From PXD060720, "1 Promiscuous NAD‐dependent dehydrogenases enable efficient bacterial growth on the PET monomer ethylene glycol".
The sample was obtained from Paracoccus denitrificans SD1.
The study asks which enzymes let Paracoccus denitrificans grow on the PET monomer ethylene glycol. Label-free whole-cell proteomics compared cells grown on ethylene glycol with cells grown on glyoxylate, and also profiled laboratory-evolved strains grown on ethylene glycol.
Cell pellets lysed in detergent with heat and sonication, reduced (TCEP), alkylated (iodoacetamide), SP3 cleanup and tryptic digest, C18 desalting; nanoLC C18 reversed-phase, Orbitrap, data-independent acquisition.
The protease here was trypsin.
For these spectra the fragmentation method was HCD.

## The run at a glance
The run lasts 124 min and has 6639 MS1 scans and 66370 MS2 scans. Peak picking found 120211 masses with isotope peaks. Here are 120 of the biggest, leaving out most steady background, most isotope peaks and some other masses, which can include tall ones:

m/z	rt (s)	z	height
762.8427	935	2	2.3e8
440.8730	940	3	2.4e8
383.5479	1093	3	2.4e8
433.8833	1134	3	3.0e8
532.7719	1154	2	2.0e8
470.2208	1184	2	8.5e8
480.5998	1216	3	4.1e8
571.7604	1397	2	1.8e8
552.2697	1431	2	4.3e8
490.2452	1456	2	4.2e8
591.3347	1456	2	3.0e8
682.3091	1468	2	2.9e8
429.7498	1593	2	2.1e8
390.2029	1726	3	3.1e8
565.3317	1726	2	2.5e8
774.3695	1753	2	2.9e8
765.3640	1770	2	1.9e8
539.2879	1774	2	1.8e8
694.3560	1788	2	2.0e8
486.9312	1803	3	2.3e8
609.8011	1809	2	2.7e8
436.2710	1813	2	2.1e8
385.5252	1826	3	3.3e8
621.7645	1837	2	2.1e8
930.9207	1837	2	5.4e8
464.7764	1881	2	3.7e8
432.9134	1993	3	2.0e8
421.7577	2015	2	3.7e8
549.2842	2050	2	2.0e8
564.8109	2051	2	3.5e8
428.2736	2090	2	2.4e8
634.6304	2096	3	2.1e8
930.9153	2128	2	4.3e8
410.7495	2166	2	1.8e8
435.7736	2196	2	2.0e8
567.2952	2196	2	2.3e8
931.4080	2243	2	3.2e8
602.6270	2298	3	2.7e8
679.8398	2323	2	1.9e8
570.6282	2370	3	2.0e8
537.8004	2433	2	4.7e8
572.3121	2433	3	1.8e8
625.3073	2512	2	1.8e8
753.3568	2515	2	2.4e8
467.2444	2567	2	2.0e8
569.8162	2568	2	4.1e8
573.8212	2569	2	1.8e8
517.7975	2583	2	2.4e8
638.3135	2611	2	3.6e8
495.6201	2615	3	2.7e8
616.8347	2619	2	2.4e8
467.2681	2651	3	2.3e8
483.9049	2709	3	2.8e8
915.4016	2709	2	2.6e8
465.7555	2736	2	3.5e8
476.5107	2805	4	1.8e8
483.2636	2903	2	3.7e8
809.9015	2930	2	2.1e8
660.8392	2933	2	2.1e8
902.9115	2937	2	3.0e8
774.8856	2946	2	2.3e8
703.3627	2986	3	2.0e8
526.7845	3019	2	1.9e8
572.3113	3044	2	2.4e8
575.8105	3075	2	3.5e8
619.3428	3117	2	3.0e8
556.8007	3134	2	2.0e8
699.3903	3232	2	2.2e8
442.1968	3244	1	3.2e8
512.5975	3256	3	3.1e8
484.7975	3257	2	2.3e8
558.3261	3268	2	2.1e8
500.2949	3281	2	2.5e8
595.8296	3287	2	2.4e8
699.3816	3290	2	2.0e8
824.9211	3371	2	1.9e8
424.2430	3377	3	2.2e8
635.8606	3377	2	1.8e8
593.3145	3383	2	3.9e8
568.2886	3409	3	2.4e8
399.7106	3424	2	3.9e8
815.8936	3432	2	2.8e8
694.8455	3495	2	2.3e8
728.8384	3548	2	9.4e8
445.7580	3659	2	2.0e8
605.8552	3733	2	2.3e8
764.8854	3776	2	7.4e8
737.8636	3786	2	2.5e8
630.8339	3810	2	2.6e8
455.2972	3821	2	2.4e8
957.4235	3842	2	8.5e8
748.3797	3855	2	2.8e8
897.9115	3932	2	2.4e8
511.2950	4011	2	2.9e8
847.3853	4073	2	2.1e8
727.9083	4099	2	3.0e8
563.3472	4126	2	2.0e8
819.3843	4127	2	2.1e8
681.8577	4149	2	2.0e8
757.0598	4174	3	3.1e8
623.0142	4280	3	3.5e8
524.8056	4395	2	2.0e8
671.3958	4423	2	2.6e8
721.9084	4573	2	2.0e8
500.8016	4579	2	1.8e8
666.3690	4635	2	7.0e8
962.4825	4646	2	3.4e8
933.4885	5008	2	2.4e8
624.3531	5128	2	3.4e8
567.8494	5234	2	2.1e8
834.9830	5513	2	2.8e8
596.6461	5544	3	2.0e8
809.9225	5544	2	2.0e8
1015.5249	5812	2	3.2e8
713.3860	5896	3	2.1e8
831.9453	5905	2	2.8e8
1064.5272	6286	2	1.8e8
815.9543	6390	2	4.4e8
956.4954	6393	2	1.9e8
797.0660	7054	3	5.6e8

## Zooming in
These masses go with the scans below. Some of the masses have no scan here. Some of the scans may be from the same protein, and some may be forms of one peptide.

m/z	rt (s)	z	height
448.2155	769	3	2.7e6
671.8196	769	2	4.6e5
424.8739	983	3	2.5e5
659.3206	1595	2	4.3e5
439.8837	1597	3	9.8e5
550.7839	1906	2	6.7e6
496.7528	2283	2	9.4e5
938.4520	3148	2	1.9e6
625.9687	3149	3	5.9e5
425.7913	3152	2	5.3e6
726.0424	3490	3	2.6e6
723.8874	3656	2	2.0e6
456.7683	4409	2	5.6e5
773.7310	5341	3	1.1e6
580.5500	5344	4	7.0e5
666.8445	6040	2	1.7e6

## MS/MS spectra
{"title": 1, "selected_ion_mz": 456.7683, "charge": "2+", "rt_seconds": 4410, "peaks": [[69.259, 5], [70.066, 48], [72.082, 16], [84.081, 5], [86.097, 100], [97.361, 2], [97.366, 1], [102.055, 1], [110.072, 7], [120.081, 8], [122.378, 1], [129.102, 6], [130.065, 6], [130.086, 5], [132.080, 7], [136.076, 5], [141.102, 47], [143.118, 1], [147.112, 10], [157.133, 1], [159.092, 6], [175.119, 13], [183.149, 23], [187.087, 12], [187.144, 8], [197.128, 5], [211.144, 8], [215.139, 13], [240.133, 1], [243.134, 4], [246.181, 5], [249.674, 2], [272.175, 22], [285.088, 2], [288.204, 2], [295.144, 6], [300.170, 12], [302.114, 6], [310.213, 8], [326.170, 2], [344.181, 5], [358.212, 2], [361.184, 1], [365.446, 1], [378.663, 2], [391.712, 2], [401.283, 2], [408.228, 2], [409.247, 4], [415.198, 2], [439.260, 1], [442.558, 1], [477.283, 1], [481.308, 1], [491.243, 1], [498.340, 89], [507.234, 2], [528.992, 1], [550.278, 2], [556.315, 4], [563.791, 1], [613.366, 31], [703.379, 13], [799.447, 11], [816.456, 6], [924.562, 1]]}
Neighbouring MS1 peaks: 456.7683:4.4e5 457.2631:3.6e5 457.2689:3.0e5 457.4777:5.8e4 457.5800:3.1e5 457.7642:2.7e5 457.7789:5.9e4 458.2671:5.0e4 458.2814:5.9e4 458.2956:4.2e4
Potential peptides:
1. LWDPLLR: 99%
Identified fragments: immonium L/I 86.097, y4 498.340, immonium P 70.066, y5 613.366, int. PL-CO 183.149, a2 272.175, y1 175.119, b2 300.170, y6 799.447, int. PL 211.144, immonium W 159.092, int. WD 302.114, b3 415.198, y4²⁺ 249.674, y6-NH3²⁺ 391.712, y2 288.204, y3 401.283, int. DPL 326.170, y4-NH3 481.308

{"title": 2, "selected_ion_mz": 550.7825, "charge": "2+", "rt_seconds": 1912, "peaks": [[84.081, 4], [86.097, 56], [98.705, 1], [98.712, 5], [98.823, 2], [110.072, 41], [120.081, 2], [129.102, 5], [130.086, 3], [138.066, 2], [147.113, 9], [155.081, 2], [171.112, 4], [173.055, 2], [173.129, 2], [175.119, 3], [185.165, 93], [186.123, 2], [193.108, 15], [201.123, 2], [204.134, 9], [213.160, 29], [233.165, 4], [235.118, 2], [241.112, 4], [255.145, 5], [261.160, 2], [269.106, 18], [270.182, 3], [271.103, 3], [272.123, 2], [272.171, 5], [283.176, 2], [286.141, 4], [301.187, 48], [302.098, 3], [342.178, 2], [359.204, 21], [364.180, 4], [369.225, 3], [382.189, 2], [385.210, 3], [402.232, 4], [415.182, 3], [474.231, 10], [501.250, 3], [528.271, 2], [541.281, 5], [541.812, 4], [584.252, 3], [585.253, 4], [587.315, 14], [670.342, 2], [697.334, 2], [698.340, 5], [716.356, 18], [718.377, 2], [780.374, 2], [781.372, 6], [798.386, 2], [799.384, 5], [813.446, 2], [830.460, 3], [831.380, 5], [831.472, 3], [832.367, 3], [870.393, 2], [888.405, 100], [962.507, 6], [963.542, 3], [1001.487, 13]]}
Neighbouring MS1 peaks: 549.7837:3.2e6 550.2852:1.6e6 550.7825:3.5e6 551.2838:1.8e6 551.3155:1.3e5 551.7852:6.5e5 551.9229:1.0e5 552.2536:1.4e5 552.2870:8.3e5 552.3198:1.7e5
Potential peptides:
1. VLGDELDSPR: 99%
Identified fragments: y8 888.405, a2 185.165, immonium L/I 86.097, b2 213.160, y3 359.204, y6 716.356, y5 587.315, y9 1001.487, y4 474.231, y2-NH3 255.145, y7 831.380, y6-H2O 698.340, y2 272.171, int. LGD 286.141, int. LG 171.112, b3 270.182, y1 175.119, int. LGDE 415.182, b4 385.210, y9²⁺ 501.250, int. GDE 302.098, int. GD 173.055, y8-H2O 870.393, y3-NH3 342.178
Probably mixed in: HMLSDLTPGK, charge 2, m/z 549.78; its peaks: y1 147.113, y2 204.134, b2 269.106, y3 301.187, b3 382.189, y4 402.232, b5 584.252, b6 697.334, b7 798.386, y8 830.460

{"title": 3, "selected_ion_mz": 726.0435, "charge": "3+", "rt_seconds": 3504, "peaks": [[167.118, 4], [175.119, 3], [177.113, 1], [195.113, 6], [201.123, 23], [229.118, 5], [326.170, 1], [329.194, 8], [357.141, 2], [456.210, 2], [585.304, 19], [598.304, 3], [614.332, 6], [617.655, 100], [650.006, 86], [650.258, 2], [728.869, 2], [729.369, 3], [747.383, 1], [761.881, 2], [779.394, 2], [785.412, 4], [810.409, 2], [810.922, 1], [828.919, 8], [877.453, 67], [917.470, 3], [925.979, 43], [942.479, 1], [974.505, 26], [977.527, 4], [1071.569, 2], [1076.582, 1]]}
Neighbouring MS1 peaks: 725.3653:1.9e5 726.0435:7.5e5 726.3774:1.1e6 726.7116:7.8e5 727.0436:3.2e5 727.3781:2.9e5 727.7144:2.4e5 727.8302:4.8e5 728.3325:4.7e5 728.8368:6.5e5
Potential peptides:
1. DIPPPSLNDRPQVFAAEGPR: 99%
Identified fragments: y17³⁺ 617.655, y18³⁺ 650.006, y16²⁺ 877.453, y17²⁺ 925.979, y9 974.505, a2 201.123, y15²⁺ 828.919, y3 329.194, int. PP 195.113, y11²⁺ 614.332, b2 229.118, y14²⁺ 785.412, int. PP-CO 167.118, y17-NH3²⁺ 917.470, y1 175.119, y7-H2O 729.369, y13²⁺ 728.869, y10 1071.569, y7 747.383, b3 326.170

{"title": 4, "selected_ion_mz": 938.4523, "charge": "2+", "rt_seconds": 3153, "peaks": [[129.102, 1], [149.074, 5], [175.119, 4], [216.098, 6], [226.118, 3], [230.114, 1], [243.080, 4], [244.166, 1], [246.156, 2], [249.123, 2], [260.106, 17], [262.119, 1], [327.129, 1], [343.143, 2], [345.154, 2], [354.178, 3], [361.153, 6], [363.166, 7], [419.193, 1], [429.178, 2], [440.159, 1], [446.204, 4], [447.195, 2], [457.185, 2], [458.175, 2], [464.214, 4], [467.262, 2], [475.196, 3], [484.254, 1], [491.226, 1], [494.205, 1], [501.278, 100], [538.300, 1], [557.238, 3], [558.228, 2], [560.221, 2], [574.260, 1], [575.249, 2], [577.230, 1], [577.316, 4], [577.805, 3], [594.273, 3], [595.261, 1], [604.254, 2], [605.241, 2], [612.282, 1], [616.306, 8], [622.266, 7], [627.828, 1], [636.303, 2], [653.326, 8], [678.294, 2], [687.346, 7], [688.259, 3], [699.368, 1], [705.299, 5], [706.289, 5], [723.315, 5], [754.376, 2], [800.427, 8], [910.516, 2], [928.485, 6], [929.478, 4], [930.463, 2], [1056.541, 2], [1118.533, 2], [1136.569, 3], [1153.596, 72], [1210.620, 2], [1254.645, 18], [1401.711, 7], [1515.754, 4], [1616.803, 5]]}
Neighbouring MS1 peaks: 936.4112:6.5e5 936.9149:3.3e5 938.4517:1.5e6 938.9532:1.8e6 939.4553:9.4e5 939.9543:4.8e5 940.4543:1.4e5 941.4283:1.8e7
Potential peptides:
1. MQTNFTPQQLADPGTAR: 99%
Identified fragments: y5 501.278, y11 1153.596, y12 1254.645, b2 260.106, y8 800.427, int. PQQLAD 653.326, y6 616.306, int. TNF 363.166, y13 1401.711, y7 687.346, b5 622.266, int. TN 216.098, y9 928.485, b3 361.153, y15 1616.803, b6-NH3 706.289, b6 723.315, b6-H2O 705.299, b2-NH3 243.080, y14 1515.754, y1 175.119, int. TNFT 464.214, b4 475.196, y11-NH3 1136.569, int. PQ 226.118, a5 594.273, int. PQQ 354.178, b4-H2O 457.185, b4-NH3 458.175, int. PQQL 467.262, b5-H2O 604.254, int. TNF-H2O 345.154, y2 246.156, b3-H2O 343.143, y10 1056.541, b5-NH3 605.241, int. FT 249.123, int. QTNF 491.226, int. QT 230.114, y12²⁺ 627.828, int. NF 262.119, y5-NH3 484.254, int. PQQLA 538.300

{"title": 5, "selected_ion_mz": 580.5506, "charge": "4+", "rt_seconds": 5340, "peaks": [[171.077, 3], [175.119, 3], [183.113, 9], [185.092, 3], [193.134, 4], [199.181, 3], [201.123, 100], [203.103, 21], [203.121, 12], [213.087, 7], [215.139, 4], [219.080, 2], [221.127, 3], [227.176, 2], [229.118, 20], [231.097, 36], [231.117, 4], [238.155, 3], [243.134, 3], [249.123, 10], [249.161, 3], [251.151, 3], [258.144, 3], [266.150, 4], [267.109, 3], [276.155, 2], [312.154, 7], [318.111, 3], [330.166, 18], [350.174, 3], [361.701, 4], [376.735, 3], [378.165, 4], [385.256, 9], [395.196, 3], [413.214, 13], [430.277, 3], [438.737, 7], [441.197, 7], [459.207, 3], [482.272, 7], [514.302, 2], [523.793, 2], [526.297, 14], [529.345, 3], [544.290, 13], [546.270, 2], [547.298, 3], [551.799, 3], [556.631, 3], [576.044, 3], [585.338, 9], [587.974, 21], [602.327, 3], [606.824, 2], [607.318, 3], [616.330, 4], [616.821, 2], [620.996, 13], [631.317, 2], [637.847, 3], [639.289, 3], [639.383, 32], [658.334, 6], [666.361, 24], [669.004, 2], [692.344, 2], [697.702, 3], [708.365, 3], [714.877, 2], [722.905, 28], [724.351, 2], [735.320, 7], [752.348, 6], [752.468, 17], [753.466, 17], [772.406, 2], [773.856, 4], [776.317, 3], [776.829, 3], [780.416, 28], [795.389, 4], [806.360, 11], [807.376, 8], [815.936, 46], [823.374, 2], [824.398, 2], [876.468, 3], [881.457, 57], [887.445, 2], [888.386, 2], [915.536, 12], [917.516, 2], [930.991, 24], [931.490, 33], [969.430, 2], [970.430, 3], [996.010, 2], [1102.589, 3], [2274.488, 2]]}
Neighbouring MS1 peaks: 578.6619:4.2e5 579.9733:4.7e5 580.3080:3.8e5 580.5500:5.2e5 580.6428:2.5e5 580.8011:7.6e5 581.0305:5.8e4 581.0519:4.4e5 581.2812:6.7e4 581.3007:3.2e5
Potential peptides:
1. DITEVMADLGLREPGHAEPLR: 99%
Identified fragments: a2 201.123, y16²⁺ 881.457, y15²⁺ 815.936, int. TE 231.097, y17²⁺ isotope 931.490, y13²⁺ 722.905, y14²⁺ 780.416, y17²⁺ 930.991, y12²⁺ 666.361, y16³⁺ 587.974, int. TE-CO 203.103, b2 229.118, b3 330.166, y15³⁺ 544.290, y17³⁺ 620.996, int. VM-CO 203.121, y5 585.338, y3 385.256, b3-H2O 312.154, b4-H2O 441.197, y13³⁺ 482.272, y8²⁺ 438.737, int. TE-H2O 213.087, int. IT 215.139, y6²⁺ 361.701, y3²⁺ 193.134, int. VM 231.117, parent-H2O⁴⁺ 576.044, int. MAD 318.111, y8 876.468, y11²⁺ 637.847, y1 175.119, b4 459.207, y4 514.302

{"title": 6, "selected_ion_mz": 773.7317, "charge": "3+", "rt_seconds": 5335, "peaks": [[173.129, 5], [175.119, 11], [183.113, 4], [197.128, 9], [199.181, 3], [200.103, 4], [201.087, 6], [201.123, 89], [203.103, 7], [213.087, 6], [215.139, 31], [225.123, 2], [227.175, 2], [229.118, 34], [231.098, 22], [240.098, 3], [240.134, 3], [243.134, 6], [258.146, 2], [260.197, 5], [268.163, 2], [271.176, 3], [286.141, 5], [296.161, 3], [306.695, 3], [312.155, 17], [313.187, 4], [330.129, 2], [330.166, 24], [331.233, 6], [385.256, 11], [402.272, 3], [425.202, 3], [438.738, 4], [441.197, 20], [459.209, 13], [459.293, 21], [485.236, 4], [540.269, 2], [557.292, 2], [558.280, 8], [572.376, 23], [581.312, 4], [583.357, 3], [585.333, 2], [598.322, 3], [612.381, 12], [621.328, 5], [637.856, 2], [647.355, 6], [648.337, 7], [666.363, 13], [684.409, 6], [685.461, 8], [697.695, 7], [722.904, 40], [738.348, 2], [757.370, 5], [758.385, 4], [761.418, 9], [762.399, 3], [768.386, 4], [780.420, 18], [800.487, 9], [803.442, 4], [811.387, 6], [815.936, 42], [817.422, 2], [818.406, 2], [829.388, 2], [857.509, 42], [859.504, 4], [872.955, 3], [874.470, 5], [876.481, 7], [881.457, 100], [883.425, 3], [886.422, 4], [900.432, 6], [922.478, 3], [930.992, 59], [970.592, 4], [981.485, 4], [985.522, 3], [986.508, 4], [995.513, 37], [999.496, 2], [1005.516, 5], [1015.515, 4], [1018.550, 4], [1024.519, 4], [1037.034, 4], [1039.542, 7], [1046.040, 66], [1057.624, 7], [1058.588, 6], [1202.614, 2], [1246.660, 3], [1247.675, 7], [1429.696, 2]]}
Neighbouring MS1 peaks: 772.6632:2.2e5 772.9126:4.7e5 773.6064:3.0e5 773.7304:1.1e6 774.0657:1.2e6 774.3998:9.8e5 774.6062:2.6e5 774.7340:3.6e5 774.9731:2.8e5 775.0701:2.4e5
Same neutral mass as scan 5, at another charge and at about the same time. Shared peaks include that scan's y8²⁺, y11²⁺, y12²⁺, y13²⁺, y14²⁺, y15²⁺, y16²⁺ and y17²⁺.
Potential peptides:
1. DITEVMADLGLREPGHAEPLR: 99%
Identified fragments: y16²⁺ 881.457, a2 201.123, y19²⁺ 1046.040, y17²⁺ 930.992, y15²⁺ 815.936, y13²⁺ 722.904, y18²⁺ 995.513, b2 229.118, int. IT 215.139, b3 330.166, int. TE 231.098, b4-H2O 441.197, y14²⁺ 780.420, b3-H2O 312.155, y12²⁺ 666.363, b4 459.209, y1 175.119, y3 385.256, int. IT-H2O 197.128, b5 558.280, int. TE-CO 203.103, y19³⁺ 697.695, int. TE-H2O 213.087, int. AE 201.087, y9 1005.516, int. DLG 286.141, y19-H2O²⁺ 1037.034, y18-H2O²⁺ 986.508, y10²⁺ 581.312, y8²⁺ 438.738, y2-NH3 271.176, y17-NH3²⁺ 922.478, y7-NH3 762.399, y11²⁺ 637.856, b5-H2O 540.269, y5 585.333

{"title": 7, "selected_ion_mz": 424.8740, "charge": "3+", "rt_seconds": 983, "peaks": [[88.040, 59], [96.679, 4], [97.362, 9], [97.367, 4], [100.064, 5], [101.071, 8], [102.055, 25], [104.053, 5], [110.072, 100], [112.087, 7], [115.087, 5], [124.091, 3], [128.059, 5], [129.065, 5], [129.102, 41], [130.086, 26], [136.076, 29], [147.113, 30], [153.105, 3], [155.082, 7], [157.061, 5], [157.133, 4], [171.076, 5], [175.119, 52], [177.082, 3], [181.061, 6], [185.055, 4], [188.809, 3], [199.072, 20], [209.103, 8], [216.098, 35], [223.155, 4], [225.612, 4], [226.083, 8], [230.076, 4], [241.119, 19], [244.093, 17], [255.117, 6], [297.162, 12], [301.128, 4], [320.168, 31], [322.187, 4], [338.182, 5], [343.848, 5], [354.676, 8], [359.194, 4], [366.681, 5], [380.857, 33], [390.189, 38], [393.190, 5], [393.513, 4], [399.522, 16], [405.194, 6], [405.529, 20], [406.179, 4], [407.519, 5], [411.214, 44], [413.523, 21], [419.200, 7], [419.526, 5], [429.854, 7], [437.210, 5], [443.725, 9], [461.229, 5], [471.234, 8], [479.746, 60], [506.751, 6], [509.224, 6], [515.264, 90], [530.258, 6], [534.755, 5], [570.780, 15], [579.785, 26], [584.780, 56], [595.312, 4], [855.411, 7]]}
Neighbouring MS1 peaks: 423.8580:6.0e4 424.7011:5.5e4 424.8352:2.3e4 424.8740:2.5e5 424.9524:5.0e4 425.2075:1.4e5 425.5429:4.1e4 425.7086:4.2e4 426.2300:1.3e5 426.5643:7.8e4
Potential peptides:
1. NEAHIDRFDR: 99%
Identified fragments: immonium H 110.072, y8²⁺ 515.264, y7²⁺ 479.746, immonium D 88.040, y1 175.119, y6²⁺ 411.214, a2 216.098, y7³⁺ 320.168, y9²⁺ 579.785, immonium E 102.055, b2 244.093, y9-H2O²⁺ 570.780, y4²⁺ 297.162, b2-H2O 226.083, y7-NH3²⁺ 471.234, y5²⁺ 354.676, int. AH 209.103, immonium R-NH3 112.087, parent-NH3³⁺ 419.200, y8-NH3²⁺ 506.751, y8³⁺ 343.848, y3 437.210, int. AHI 322.187

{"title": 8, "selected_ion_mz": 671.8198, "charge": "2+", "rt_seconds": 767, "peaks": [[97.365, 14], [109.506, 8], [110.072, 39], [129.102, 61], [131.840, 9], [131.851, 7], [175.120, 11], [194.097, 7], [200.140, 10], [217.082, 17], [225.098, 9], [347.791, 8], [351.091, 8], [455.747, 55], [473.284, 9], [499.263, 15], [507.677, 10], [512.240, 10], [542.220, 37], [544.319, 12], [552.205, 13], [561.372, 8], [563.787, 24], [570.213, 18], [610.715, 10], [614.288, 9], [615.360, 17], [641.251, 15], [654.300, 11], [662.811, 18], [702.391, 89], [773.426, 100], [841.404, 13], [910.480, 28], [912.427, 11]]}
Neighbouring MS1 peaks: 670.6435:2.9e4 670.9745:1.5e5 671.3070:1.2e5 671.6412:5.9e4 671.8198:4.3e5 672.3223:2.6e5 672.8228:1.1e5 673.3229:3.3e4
Potential peptides:
1. TDESHASAAANIR: 99%
Identified fragments: y8 773.426, y7 702.391, y9²⁺ 455.747, immonium H 110.072, a5 542.220, y9 910.480, y11²⁺ 563.787, parent-H2O²⁺ 662.811, b5 570.213, b2 217.082, y6 615.360, y10²⁺ 499.263, b6 641.251, b5-H2O 552.205, y5 544.319, y1 175.120, int. SH 225.098, y4 473.284

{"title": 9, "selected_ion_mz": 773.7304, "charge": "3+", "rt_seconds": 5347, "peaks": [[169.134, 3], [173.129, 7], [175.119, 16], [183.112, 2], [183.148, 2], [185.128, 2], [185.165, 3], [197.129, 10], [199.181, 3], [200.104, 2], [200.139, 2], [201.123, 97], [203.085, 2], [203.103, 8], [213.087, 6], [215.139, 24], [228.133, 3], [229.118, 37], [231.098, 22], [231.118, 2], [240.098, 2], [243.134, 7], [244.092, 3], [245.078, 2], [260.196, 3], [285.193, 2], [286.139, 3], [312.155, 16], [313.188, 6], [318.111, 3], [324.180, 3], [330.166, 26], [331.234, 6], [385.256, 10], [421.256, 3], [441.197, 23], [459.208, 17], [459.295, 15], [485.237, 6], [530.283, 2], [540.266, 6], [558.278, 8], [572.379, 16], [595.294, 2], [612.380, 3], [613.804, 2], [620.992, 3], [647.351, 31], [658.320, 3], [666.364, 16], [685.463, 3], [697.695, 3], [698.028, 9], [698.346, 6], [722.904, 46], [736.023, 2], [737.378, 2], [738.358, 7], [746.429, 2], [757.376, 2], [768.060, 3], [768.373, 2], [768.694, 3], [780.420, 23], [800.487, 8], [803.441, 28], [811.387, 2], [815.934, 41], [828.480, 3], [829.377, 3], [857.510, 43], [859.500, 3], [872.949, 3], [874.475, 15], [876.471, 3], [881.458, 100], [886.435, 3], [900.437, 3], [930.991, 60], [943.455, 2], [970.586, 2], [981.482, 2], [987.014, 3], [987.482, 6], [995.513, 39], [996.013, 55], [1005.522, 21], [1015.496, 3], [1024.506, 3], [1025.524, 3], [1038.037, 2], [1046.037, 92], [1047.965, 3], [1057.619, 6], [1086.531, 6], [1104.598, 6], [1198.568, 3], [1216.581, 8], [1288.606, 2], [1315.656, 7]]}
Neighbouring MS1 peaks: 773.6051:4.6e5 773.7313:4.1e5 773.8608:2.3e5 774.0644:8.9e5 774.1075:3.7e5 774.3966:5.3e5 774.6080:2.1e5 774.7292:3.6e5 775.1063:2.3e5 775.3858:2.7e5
Same precursor as scan 6 and at about the same time. Shared peaks include that scan's y13²⁺, y14²⁺, y15²⁺, y16²⁺, y17²⁺, y18²⁺, y19²⁺ and y19³⁺.
Potential peptides:
1. DITEVMADLGLREPGHAEPLR: 99%
Identified fragments: y16²⁺ 881.458, a2 201.123, y19²⁺ 1046.037, y17²⁺ 930.991, y18²⁺ isotope 996.013, y13²⁺ 722.904, y15²⁺ 815.934, y18²⁺ 995.513, b2 229.118, b3 330.166, int. IT 215.139, y14²⁺ 780.420, b4-H2O 441.197, int. TE 231.098, b4 459.208, y12²⁺ 666.364, y1 175.119, b3-H2O 312.155, int. IT-H2O 197.129, y3 385.256, int. TE-CO 203.103, b5 558.278, b5-H2O 540.266, int. TE-H2O 213.087, y16-NH3²⁺ 872.949, y8 876.471, int. MAD 318.111, parent-NH3³⁺ 768.060, y19³⁺ 697.695, int. DLG 286.139, int. MA 203.085, a5 530.283, int. VM 231.118

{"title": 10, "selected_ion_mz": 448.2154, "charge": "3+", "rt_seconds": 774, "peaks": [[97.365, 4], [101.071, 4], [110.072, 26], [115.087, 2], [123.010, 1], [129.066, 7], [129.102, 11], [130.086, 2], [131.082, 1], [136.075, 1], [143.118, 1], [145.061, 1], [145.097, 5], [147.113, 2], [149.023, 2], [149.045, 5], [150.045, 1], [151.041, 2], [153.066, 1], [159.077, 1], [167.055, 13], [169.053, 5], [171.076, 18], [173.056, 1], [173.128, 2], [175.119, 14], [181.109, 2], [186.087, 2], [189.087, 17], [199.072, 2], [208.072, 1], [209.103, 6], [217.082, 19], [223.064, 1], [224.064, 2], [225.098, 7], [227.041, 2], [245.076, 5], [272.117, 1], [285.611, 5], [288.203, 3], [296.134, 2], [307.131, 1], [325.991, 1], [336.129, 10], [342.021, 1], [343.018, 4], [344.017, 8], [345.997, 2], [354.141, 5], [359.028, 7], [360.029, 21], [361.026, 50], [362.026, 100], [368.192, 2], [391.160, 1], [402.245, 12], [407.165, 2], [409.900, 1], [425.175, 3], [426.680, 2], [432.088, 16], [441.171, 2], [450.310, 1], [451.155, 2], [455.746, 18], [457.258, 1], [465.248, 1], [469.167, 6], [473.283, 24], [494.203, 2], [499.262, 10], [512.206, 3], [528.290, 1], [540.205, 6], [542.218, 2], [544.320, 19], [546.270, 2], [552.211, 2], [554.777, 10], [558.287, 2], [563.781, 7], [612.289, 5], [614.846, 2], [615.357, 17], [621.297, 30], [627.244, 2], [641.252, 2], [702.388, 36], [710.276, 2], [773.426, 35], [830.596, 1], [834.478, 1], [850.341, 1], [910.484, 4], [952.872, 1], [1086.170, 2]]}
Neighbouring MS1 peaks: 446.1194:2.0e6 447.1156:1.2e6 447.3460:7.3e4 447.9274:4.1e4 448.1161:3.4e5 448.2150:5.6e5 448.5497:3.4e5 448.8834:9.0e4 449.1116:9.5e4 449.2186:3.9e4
Same neutral mass as scan 8, at another charge and at about the same time. Shared peaks include that scan's y5, y6, y7, y8, y9, y9²⁺, y10²⁺ and y11²⁺.
Potential peptides:
1. TDESHASAAANIR: 99%
Identified fragments: y7 702.388, y8 773.426, y12²⁺ 621.297, immonium H 110.072, y4 473.283, y5 544.320, b2 217.082, y9²⁺ 455.746, y6 615.357, a2 189.087, y1 175.119, y3 402.245, y10²⁺ 499.262, y11-H2O²⁺ 554.777, int. ESH-H2O 336.129, y11²⁺ 563.781, int. SH 225.098, int. DESH 469.167, int. HA 209.103, b5²⁺ 285.611, int. ESH 354.141, y12-H2O²⁺ 612.289, int. DE 245.076, y9 910.484, y2 288.203, int. ESHA 425.175, int. SHA 296.134, b2-H2O 199.072, int. AN 186.087, b6 641.252, int. HA-CO 181.109, b7-H2O 710.276, b9-H2O²⁺ 426.680, int. AS-CO 131.082, b8-H2O²⁺ 391.160, int. AS 159.077

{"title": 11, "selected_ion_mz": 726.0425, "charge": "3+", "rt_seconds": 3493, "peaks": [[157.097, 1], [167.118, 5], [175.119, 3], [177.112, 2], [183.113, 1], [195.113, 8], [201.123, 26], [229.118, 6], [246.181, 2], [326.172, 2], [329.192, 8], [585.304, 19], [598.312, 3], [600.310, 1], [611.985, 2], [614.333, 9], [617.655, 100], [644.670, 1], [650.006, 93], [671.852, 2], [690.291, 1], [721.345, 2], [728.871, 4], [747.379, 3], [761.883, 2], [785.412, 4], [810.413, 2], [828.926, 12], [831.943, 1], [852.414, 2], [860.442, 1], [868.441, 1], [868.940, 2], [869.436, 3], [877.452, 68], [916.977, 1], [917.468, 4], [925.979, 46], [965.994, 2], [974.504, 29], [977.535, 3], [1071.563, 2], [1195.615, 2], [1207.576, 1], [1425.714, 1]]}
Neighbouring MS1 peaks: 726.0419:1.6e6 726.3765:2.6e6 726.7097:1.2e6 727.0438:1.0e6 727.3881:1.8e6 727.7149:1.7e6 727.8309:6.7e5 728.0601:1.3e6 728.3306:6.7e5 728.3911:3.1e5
Same precursor as scan 3 and at about the same time. Shared peaks include that scan's y11²⁺, y13²⁺, y14²⁺, y15²⁺, y16²⁺, y17²⁺, y17³⁺ and y18³⁺.
Potential peptides:
1. DIPPPSLNDRPQVFAAEGPR: 99%
Identified fragments: y17³⁺ 617.655, y18³⁺ 650.006, y16²⁺ 877.452, y17²⁺ 925.979, y9 974.504, a2 201.123, y15²⁺ 828.926, y11²⁺ 614.333, y3 329.192, int. PP 195.113, b2 229.118, int. PP-CO 167.118, y13²⁺ 728.871, y14²⁺ 785.412, y17-NH3²⁺ 917.468, y7 747.379, y1 175.119, y16-NH3²⁺ isotope 869.436, y10 1071.563, y18-NH3²⁺ 965.994, y16-NH3²⁺ 868.940, b3 326.172, y12²⁺ 671.852, y17-H2O²⁺ 916.977, y6 600.310, y16-H2O²⁺ 868.441

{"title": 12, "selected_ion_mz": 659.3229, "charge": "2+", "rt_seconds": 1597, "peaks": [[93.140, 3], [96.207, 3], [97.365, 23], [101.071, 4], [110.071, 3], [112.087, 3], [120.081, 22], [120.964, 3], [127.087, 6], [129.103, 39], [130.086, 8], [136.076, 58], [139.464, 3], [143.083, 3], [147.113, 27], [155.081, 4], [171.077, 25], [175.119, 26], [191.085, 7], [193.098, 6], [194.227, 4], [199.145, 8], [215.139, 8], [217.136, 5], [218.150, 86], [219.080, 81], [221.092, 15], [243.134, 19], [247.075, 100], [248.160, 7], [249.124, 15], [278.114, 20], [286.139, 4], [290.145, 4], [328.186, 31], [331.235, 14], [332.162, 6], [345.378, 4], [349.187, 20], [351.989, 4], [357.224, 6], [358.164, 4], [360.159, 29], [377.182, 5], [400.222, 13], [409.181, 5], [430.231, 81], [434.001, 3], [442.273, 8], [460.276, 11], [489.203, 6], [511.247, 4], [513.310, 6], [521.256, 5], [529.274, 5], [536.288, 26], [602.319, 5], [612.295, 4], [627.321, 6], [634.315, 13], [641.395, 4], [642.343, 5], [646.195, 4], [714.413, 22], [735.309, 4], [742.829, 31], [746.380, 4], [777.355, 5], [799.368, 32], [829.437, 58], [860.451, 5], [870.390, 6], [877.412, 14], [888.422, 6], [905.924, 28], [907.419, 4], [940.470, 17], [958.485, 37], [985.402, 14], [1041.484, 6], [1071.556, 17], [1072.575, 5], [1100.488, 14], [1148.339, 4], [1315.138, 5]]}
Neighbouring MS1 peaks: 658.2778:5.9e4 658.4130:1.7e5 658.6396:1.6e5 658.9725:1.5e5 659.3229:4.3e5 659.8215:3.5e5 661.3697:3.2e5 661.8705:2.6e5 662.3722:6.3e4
Potential peptides:
1. DMLEN(deam)GKVPDAK: 99%
Identified fragments: b2 247.075, y2 218.150, a2 219.080, y4 430.231, y8 829.437, y1-H2O 129.103, y9 958.485, b3 360.159, y1 147.113, y10²⁺ 536.288, y7 714.413, int. LE 243.134, y9-H2O 940.470, b10 1100.488, int. N(deam)GKV 400.222, int. LE-CO 215.139, y1-NH3 130.086, a3 332.162, b8 888.422, b4 489.203, int. LEN(deam) 358.164

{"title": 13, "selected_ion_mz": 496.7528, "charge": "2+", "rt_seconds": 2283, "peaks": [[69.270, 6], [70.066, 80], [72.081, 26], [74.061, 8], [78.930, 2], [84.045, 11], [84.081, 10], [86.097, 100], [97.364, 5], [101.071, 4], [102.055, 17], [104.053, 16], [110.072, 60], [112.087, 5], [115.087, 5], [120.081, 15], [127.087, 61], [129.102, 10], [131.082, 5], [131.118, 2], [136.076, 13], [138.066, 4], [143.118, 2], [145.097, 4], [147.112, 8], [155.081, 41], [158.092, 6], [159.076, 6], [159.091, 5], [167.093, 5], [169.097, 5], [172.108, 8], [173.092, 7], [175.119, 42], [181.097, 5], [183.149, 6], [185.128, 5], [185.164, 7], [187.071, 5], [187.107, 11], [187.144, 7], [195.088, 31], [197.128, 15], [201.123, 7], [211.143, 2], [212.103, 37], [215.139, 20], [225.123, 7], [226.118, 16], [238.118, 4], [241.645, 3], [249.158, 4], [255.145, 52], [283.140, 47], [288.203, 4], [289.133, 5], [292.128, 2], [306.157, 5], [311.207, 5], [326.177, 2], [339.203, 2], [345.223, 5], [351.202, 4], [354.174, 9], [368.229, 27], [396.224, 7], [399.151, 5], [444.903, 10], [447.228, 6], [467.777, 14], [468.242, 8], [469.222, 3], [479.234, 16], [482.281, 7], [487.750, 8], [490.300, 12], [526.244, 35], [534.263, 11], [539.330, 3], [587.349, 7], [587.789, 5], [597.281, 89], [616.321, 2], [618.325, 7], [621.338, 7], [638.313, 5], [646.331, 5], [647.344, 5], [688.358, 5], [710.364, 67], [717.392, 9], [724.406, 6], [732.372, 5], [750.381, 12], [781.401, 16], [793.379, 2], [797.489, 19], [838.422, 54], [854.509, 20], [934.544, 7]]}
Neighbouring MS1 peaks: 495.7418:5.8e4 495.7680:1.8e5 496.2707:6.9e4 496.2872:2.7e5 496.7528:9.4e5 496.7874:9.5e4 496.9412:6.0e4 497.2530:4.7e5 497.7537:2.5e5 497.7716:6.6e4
Potential peptides:
1. GPGAIAGYMR: 99%
Identified fragments: immonium L/I 86.097, y5 597.281, immonium P 70.066, y6 710.364, a2 127.087, y8 838.422, a4 255.145, b4 283.140, y1 175.119, b2 155.081, b3 212.103, y4 526.244, a5 368.229, y7 781.401, immonium M 104.053, int. PGA 226.118, immonium Y 136.076, parent-H2O²⁺ 487.750, y9²⁺ 468.242, b5 396.224, y1-NH3 158.092, y2 306.157, immonium R-NH3 112.087, int. AI 185.128, y2-NH3 289.133, y3 469.222, int. AGY 292.128, int. PGAI 339.203

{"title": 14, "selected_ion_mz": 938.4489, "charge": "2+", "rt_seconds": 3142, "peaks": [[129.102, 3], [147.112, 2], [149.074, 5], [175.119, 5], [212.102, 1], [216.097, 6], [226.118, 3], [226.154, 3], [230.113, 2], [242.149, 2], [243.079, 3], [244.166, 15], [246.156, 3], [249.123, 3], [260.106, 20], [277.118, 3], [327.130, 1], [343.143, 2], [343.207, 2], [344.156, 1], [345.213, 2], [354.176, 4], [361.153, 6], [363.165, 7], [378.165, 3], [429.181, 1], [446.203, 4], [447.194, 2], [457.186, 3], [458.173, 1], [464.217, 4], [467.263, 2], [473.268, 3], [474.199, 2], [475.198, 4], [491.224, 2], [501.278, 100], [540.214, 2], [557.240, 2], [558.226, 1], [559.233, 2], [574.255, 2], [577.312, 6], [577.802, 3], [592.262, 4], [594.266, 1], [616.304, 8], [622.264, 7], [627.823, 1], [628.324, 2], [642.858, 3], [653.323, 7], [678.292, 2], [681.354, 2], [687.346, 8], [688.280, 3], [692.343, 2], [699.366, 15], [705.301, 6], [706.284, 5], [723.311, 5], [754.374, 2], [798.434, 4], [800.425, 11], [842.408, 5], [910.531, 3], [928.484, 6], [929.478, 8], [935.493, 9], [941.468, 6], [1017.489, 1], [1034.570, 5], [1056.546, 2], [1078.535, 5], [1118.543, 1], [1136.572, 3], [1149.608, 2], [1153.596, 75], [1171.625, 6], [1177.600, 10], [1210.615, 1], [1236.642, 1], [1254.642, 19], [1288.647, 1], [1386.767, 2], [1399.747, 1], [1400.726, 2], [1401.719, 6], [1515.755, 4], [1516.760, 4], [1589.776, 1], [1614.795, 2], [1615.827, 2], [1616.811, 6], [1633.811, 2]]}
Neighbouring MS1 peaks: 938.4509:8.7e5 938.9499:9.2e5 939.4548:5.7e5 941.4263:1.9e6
Same precursor as scan 4 and at about the same time. Shared peaks include that scan's y9, y10, y11, y12, y12²⁺, y13, y14 and y15.
Potential peptides:
1. MQTNFTPQQLADPGTAR: 90%
Identified fragments: y5 501.278, y11 1153.596, b2 260.106, y12 1254.642, y8 800.425, y7 687.346, y6 616.304, int. PQQLAD 653.323, int. TNF 363.165, b5 622.264, y15 1616.811, y13 1401.719, b3 361.153, y9 928.484, int. TN 216.097, b6-H2O 705.301, b6 723.311, b6-NH3 706.284, y1 175.119, y14 isotope 1516.760, y14 1515.755, b4 475.198, int. PQQ 354.176, int. TNFT 464.217, b2-NH3 243.079, b4-H2O 457.186, int. PQ 226.118, y2 246.156, int. FT 249.123, y11-NH3 1136.572, y10 1056.546, b3-H2O 343.143, int. PQQL 467.263, int. QT 230.113, int. QTNF 491.224, int. QL 242.149, b4-NH3 458.173, a5 594.266, int. QT-H2O 212.102, y12-H2O 1236.642, y12²⁺ 627.823, int. QTN 344.156

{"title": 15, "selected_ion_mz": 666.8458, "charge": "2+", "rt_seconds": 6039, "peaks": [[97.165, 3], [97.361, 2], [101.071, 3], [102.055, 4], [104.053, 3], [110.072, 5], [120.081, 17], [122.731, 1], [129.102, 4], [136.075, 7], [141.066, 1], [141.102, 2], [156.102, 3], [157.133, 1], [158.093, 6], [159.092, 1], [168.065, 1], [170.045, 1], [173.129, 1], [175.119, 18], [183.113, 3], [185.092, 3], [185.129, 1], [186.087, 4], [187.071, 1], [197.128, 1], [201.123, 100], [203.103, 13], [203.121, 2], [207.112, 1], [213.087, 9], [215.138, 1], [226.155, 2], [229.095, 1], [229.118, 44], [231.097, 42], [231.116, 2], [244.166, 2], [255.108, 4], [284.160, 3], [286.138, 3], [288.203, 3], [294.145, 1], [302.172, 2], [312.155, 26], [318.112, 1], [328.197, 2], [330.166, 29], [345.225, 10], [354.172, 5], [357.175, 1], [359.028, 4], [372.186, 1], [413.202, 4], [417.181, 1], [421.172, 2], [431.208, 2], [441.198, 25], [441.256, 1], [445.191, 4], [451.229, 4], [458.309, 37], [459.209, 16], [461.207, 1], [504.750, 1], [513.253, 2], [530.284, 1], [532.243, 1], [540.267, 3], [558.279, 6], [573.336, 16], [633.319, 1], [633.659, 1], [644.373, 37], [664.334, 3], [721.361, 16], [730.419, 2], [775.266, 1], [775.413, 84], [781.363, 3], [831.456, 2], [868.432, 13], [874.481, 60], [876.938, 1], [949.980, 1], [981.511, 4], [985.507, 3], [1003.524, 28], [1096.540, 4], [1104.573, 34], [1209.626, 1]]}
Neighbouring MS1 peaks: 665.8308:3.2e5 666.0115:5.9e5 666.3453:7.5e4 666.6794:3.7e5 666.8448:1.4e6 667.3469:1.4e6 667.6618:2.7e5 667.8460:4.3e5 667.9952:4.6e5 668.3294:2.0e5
Relative to scan 9, the neutral mass is about 986.49 Da lighter. Shared peaks include scan 9's b2, b3, b4, b5 and y1.
Potential peptides:
1. DITEVMADLGLR: 99%
Identified fragments: a2 201.123, y7 775.413, y8 874.481, b2 229.118, int. TE 231.097, y4 458.309, y6 644.373, y10 1104.573, b3 330.166, y9 1003.524, b3-H2O 312.155, b4-H2O 441.198, y1 175.119, y5 573.336, b4 459.209, int. TE-CO 203.103, y3 345.225, int. TE-H2O 213.087, y1-NH3 158.093, b5 558.279, immonium E 102.055, immonium M 104.053, y9-H2O 985.507, b5-H2O 540.267, y2 288.203, int. DLG 286.138, int. VM-CO 203.121, y3-NH3 328.197, a3 302.172, int. VM 231.116, int. TEVM 461.207, a5 530.284, int. IT-H2O 197.128, int. VMAD 417.181, int. MAD 318.112, int. IT 215.138, int. AD 187.071, int. ADLG 357.175

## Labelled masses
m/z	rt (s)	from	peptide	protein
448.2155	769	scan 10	TDESHASAAANIR	Glycolate oxidase iron-sulfur subunit (A1BAB7)
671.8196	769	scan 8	TDESHASAAANIR	Glycolate oxidase iron-sulfur subunit (A1BAB7)
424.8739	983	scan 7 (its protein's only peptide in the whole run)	NEAHIDRFDR	VWA containing CoxE family protein (A1B960) (rests on one peptide)
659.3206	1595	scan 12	DMLEN(deam)GKVPDAK	Glycolate oxidase iron-sulfur subunit (A1BAB7)
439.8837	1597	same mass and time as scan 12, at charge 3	DMLEN(deam)GKVPDAK	Glycolate oxidase iron-sulfur subunit (A1BAB7)
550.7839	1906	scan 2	VLGDELDSPR	Glycolate oxidase iron-sulfur subunit (A1BAB7)
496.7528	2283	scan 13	GPGAIAGYMR	Cytochrome B561 (A1B538)
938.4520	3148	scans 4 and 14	MQTNFTPQQLADPGTAR	Glycolate oxidase iron-sulfur subunit (A1BAB7)
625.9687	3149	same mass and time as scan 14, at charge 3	MQTNFTPQQLADPGTAR	Glycolate oxidase iron-sulfur subunit (A1BAB7)
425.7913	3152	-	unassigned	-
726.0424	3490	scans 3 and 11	DIPPPSLNDRPQVFAAEGPR	Glycolate oxidase iron-sulfur subunit (A1BAB7)
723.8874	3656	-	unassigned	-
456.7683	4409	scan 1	LWDPLLR	Cytochrome B561 (A1B538)
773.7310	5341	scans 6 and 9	DITEVMADLGLREPGHAEPLR	Glycolate oxidase iron-sulfur subunit (A1BAB7)
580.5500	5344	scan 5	DITEVMADLGLREPGHAEPLR	Glycolate oxidase iron-sulfur subunit (A1BAB7)
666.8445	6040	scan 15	DITEVMADLGLR	Glycolate oxidase iron-sulfur subunit (A1BAB7)

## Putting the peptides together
- Scans 1 and 13: 2 peptides of Cytochrome B561 (Pden_2545, A1B538). These scans cover residues 10-16 and 76-85 of its 193 residues.
- Scans 2, 3, 4, 5, 6, 8, 9, 10, 11, 12, 14 and 15: 7 peptides of Glycolate oxidase iron-sulfur subunit (Pden_4397, A1BAB7). These scans cover residues 1-17, 40-49, 57-68, 162-181, 234-246 and 296-316 of its 431 residues.